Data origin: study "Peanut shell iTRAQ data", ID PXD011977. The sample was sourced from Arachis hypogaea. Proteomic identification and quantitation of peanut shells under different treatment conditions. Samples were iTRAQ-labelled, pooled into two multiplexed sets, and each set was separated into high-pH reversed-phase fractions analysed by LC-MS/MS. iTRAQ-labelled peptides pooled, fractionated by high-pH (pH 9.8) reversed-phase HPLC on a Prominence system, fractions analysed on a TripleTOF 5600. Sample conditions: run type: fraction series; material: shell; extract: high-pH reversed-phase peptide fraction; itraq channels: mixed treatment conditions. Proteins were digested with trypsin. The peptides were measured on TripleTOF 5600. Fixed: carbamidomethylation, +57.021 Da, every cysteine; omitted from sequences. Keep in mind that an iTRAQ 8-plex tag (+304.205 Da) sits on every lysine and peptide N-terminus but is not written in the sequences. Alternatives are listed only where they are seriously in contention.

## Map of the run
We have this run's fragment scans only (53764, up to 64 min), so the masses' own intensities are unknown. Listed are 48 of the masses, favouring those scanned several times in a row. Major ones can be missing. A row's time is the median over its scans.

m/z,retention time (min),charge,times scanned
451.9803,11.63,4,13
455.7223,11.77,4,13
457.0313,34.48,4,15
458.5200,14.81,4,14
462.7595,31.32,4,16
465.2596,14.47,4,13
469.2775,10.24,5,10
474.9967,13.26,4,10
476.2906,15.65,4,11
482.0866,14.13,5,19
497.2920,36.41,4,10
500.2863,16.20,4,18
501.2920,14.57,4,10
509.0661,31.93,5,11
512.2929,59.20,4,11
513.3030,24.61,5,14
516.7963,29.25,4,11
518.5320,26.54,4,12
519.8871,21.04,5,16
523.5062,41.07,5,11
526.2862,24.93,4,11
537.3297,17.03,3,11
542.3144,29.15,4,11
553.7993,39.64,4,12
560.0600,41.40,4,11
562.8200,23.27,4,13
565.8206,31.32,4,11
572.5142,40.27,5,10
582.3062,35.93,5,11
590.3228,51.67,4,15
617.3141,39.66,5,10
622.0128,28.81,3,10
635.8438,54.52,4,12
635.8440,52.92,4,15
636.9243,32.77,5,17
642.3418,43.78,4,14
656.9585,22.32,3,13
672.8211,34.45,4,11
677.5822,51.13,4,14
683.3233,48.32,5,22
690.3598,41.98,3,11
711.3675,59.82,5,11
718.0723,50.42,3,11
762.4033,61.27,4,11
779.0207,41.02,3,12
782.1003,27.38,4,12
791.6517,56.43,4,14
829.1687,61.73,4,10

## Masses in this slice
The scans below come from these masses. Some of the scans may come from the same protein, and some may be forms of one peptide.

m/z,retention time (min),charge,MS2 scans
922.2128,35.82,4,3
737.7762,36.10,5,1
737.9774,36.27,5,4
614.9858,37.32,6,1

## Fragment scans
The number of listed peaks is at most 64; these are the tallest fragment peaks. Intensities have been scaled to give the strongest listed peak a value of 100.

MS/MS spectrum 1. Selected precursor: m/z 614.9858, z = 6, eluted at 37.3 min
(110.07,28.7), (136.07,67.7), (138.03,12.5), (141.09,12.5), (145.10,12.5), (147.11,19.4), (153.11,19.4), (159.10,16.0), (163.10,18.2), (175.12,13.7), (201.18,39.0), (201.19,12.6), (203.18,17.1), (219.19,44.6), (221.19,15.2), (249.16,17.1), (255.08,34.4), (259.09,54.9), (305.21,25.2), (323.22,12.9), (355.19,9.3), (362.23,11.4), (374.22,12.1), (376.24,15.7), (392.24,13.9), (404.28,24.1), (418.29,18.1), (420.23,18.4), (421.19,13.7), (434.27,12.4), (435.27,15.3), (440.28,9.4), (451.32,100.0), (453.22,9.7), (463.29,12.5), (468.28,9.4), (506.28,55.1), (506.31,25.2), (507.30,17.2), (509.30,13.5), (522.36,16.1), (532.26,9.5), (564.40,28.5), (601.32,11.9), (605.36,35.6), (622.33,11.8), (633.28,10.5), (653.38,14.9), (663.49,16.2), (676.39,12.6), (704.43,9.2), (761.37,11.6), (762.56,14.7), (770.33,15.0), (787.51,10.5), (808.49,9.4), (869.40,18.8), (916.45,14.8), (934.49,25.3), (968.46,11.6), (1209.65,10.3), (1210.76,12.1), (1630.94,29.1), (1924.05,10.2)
Suggested sequence: SNVVDDMVNSNGILYEPGEHPDHVVVIK
Match confidence: 90%
Ions assigned:
(110.07,28.7) ?, (136.07,67.7) imm(Y), (138.03,12.5) ?, (141.09,12.5) ?, (145.10,12.5) ?, (147.11,19.4) ?, (153.11,19.4) ?, (159.10,16.0) ?, (163.10,18.2) ?, (175.12,13.7) ?, (201.18,39.0) ?, (201.19,12.6) ?, (203.18,17.1) ?, (219.19,44.6) ?, (221.19,15.2) ?, (249.16,17.1) ?, (255.08,34.4) ?, (259.09,54.9) ?, (305.21,25.2) tag ion, (323.22,12.9) ?, (355.19,9.3) ?, (362.23,11.4) ?, (374.22,12.1) ?, (376.24,15.7) ?, (392.24,13.9) b1, (404.28,24.1) ?, (418.29,18.1) ?, (420.23,18.4) ?, (421.19,13.7) ?, (434.27,12.4) ?, (435.27,15.3) int. HVVV, (440.28,9.4) ?, (451.32,100.0) y1, (453.22,9.7) ?, (463.29,12.5) ?, (468.28,9.4) ?, (506.28,55.1) b2, (506.31,25.2) ?, (507.30,17.2) ?, (509.30,13.5) ?, (522.36,16.1) ?, (532.26,9.5) ?, (564.40,28.5) y2, (601.32,11.9) ?, (605.36,35.6) b3, (622.33,11.8) ?, (633.28,10.5) ?, (653.38,14.9) ?, (663.49,16.2) ?, (676.39,12.6) ?, (704.43,9.2) b4, (761.37,11.6) ?, (762.56,14.7) ?, (770.33,15.0) ?, (787.51,10.5) ?, (808.49,9.4) ?, (869.40,18.8) ?, (916.45,14.8) b6-H2O, (934.49,25.3) b6, (968.46,11.6) ?, (1209.65,10.3) ?, (1210.76,12.1) y8, (1630.94,29.1) y12, (1924.05,10.2) ?

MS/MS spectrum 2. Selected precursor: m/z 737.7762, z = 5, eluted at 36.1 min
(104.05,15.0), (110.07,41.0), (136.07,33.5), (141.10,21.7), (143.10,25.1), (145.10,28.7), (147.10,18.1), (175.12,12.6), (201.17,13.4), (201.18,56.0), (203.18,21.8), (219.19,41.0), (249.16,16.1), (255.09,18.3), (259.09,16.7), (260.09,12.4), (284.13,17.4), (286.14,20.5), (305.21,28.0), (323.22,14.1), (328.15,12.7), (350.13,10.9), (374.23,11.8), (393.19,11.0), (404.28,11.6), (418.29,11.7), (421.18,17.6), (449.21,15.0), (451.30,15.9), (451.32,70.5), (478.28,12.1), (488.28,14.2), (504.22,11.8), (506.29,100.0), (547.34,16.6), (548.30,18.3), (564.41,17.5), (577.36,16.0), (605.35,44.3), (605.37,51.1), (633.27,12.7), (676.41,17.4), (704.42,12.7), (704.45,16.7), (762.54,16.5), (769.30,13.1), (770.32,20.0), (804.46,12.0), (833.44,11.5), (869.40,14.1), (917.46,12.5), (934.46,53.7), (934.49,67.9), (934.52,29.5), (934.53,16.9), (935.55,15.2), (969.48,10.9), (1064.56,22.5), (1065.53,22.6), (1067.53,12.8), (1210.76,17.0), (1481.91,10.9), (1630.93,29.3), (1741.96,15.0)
Same neutral mass as scan 1, in a different charge state. Shared peaks include that scan's b2, b3, b4, b6, y1, y2, y8 and y12.
Suggested sequence: SNVVDDMVNSNGILYEPGEHPDHVVVIK
Match confidence: 90%
Ions assigned:
(104.05,15.0) imm(M), (110.07,41.0) ?, (136.07,33.5) ?, (141.10,21.7) ?, (143.10,25.1) ?, (145.10,28.7) ?, (147.10,18.1) ?, (175.12,12.6) ?, (201.17,13.4) ?, (201.18,56.0) ?, (203.18,21.8) ?, (219.19,41.0) ?, (249.16,16.1) ?, (255.09,18.3) ?, (259.09,16.7) ?, (260.09,12.4) ?, (284.13,17.4) int. EPG, (286.14,20.5) ?, (305.21,28.0) ?, (323.22,14.1) ?, (328.15,12.7) ?, (350.13,10.9) ?, (374.23,11.8) ?, (393.19,11.0) ?, (404.28,11.6) ?, (418.29,11.7) ?, (421.18,17.6) int. PGEH, (449.21,15.0) ?, (451.30,15.9) ?, (451.32,70.5) y1, (478.28,12.1) a2, (488.28,14.2) b2-H2O, (504.22,11.8) ?, (506.29,100.0) b2, (547.34,16.6) ?, (548.30,18.3) ?, (564.41,17.5) y2, (577.36,16.0) a3, (605.35,44.3) b3, (605.37,51.1) ?, (633.27,12.7) int. PGEHPD, (676.41,17.4) ?, (704.42,12.7) b4, (704.45,16.7) ?, (762.54,16.5) y4, (769.30,13.1) ?, (770.32,20.0) ?, (804.46,12.0) ?, (833.44,11.5) ?, (869.40,14.1) ?, (917.46,12.5) b6-NH3, (934.46,53.7) ?, (934.49,67.9) b6, (934.52,29.5) ?, (934.53,16.9) ?, (935.55,15.2) ?, (969.48,10.9) ?, (1064.56,22.5) ?, (1065.53,22.6) b7, (1067.53,12.8) ?, (1210.76,17.0) y8, (1481.91,10.9) ?, (1630.93,29.3) y12, (1741.96,15.0) y13-H2O

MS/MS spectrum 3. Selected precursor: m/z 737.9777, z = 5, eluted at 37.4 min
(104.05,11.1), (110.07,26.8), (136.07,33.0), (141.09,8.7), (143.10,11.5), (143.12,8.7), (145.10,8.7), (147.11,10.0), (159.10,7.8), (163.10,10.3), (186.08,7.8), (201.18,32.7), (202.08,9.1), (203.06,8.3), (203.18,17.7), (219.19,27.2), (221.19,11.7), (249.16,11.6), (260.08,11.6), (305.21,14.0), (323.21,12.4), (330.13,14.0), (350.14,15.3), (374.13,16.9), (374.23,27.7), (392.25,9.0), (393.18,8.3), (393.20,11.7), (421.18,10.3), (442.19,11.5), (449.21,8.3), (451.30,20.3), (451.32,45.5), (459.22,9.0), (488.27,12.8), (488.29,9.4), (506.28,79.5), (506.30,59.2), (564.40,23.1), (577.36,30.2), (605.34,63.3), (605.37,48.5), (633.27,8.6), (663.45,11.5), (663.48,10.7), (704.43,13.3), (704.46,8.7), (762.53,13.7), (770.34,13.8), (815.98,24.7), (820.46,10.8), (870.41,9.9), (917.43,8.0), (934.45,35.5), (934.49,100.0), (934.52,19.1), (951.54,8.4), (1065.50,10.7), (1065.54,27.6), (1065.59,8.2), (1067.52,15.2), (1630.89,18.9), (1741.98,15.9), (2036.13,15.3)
Compared with scan 1, this peptide measures about 0.98 Da heavier. Shared peaks include scan 1's b1, b3, b4, b6, y1 and y2.
Suggested sequence: SNVVDDMVNSN[Deamidated]GILYEPGEHPDHVVVIK
Match confidence: 60%
Lower-ranked matches: SNVVDDMVNSNGILYEPGEHPDHVVVIK isolated at M+1 (confidence 15%); SNVVDDMVN[Deamidated]SNGILYEPGEHPDHVVVIK (confidence 10%)
A deamidated peptide is hard to tell from a heavier isotope of the unmodified one.
Ions assigned for the first candidate:
(104.05,11.1) imm(M), (110.07,26.8) imm(H), (136.07,33.0) imm(Y), (141.09,8.7) ?, (143.10,11.5) ?, (143.12,8.7) ?, (145.10,8.7) ?, (147.11,10.0) ?, (159.10,7.8) ?, (163.10,10.3) ?, (186.08,7.8) ?, (201.18,32.7) ?, (202.08,9.1) ?, (203.06,8.3) ?, (203.18,17.7) ?, (219.19,27.2) ?, (221.19,11.7) ?, (249.16,11.6) ?, (260.08,11.6) ?, (305.21,14.0) ?, (323.21,12.4) ?, (330.13,14.0) ?, (350.14,15.3) ?, (374.13,16.9) ?, (374.23,27.7) ?, (392.25,9.0) b1, (393.18,8.3) ?, (393.20,11.7) ?, (421.18,10.3) ?, (442.19,11.5) ?, (449.21,8.3) ?, (451.30,20.3) ?, (451.32,45.5) y1, (459.22,9.0) ?, (488.27,12.8) b2-H2O, (488.29,9.4) ?, (506.28,79.5) ?, (506.30,59.2) b2, (564.40,23.1) y2, (577.36,30.2) a3, (605.34,63.3) ?, (605.37,48.5) b3, (633.27,8.6) int. PGEHPD, (663.45,11.5) ?, (663.48,10.7) y3, (704.43,13.3) b4, (704.46,8.7) ?, (762.53,13.7) y4, (770.34,13.8) ?, (815.98,24.7) y12 2+, (820.46,10.8) ?, (870.41,9.9) ?, (917.43,8.0) b6-NH3, (934.45,35.5) ?, (934.49,100.0) b6, (934.52,19.1) ?, (951.54,8.4) ?, (1065.50,10.7) ?, (1065.54,27.6) b7, (1065.59,8.2) ?, (1067.52,15.2) ?, (1630.89,18.9) y12, (1741.98,15.9) y13-H2O, (2036.13,15.3) y15

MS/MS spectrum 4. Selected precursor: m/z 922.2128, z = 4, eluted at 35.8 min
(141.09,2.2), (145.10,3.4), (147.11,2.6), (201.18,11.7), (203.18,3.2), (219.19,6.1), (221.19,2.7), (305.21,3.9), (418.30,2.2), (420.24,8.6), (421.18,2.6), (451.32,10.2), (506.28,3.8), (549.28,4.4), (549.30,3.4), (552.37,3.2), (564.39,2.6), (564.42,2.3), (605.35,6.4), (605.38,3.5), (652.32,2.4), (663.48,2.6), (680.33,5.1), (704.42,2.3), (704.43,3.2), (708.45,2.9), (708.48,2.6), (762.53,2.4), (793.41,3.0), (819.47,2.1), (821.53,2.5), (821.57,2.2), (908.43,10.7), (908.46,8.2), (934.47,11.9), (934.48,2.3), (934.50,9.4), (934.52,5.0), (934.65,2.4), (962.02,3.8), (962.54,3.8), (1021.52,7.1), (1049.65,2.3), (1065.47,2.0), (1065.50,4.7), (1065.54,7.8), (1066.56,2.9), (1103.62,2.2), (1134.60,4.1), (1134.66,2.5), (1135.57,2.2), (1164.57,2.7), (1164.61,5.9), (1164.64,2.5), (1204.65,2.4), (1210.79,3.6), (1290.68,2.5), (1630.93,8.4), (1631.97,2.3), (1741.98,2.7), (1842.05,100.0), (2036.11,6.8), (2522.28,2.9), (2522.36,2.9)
Relative to scan 1, this peptide measures about 0.95 Da heavier. Shared peaks include that scan's b2, b3, b4, b6, y1 and y12.
Suggested sequence: SNVVDDMVNSN[Deamidated]GILYEPGEHPDHVVVIK
Match confidence: 85%
Ions assigned:
(141.09,2.2) ?, (145.10,3.4) ?, (147.11,2.6) ?, (201.18,11.7) ?, (203.18,3.2) ?, (219.19,6.1) ?, (221.19,2.7) ?, (305.21,3.9) ?, (418.30,2.2) ?, (420.24,8.6) ?, (421.18,2.6) ?, (451.32,10.2) y1, (506.28,3.8) b2, (549.28,4.4) ?, (549.30,3.4) ?, (552.37,3.2) ?, (564.39,2.6) ?, (564.42,2.3) ?, (605.35,6.4) b3, (605.38,3.5) ?, (652.32,2.4) ?, (663.48,2.6) y3, (680.33,5.1) ?, (704.42,2.3) b4, (704.43,3.2) ?, (708.45,2.9) ?, (708.48,2.6) ?, (762.53,2.4) y4, (793.41,3.0) ?, (819.47,2.1) ?, (821.53,2.5) ?, (821.57,2.2) ?, (908.43,10.7) ?, (908.46,8.2) ?, (934.47,11.9) ?, (934.48,2.3) b6, (934.50,9.4) ?, (934.52,5.0) ?, (934.65,2.4) ?, (962.02,3.8) y14 2+, (962.54,3.8) ?, (1021.52,7.1) ?, (1049.65,2.3) ?, (1065.47,2.0) ?, (1065.50,4.7) b7, (1065.54,7.8) ?, (1066.56,2.9) ?, (1103.62,2.2) y17 2+, (1134.60,4.1) ?, (1134.66,2.5) ?, (1135.57,2.2) ?, (1164.57,2.7) b8, (1164.61,5.9) ?, (1164.64,2.5) ?, (1204.65,2.4) y19 2+, (1210.79,3.6) ?, (1290.68,2.5) ?, (1630.93,8.4) y12, (1631.97,2.3) ?, (1741.98,2.7) y13-H2O, (1842.05,100.0) ?, (2036.11,6.8) y15, (2522.28,2.9) ?, (2522.36,2.9) y20

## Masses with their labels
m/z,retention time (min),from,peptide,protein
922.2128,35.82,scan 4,SNVVDDMVNSN[Deamidated]GILYEPGEHPDHVVVIK,inositol-3-phosphate synthase (A0A444ZX63)
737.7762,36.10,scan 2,SNVVDDMVNSNGILYEPGEHPDHVVVIK,inositol-3-phosphate synthase (A0A444ZX63)
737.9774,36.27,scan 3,SNVVDDMVNSN[Deamidated]GILYEPGEHPDHVVVIK (uncertain),inositol-3-phosphate synthase (A0A444ZX63)
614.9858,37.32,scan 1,SNVVDDMVNSNGILYEPGEHPDHVVVIK,inositol-3-phosphate synthase (A0A444ZX63)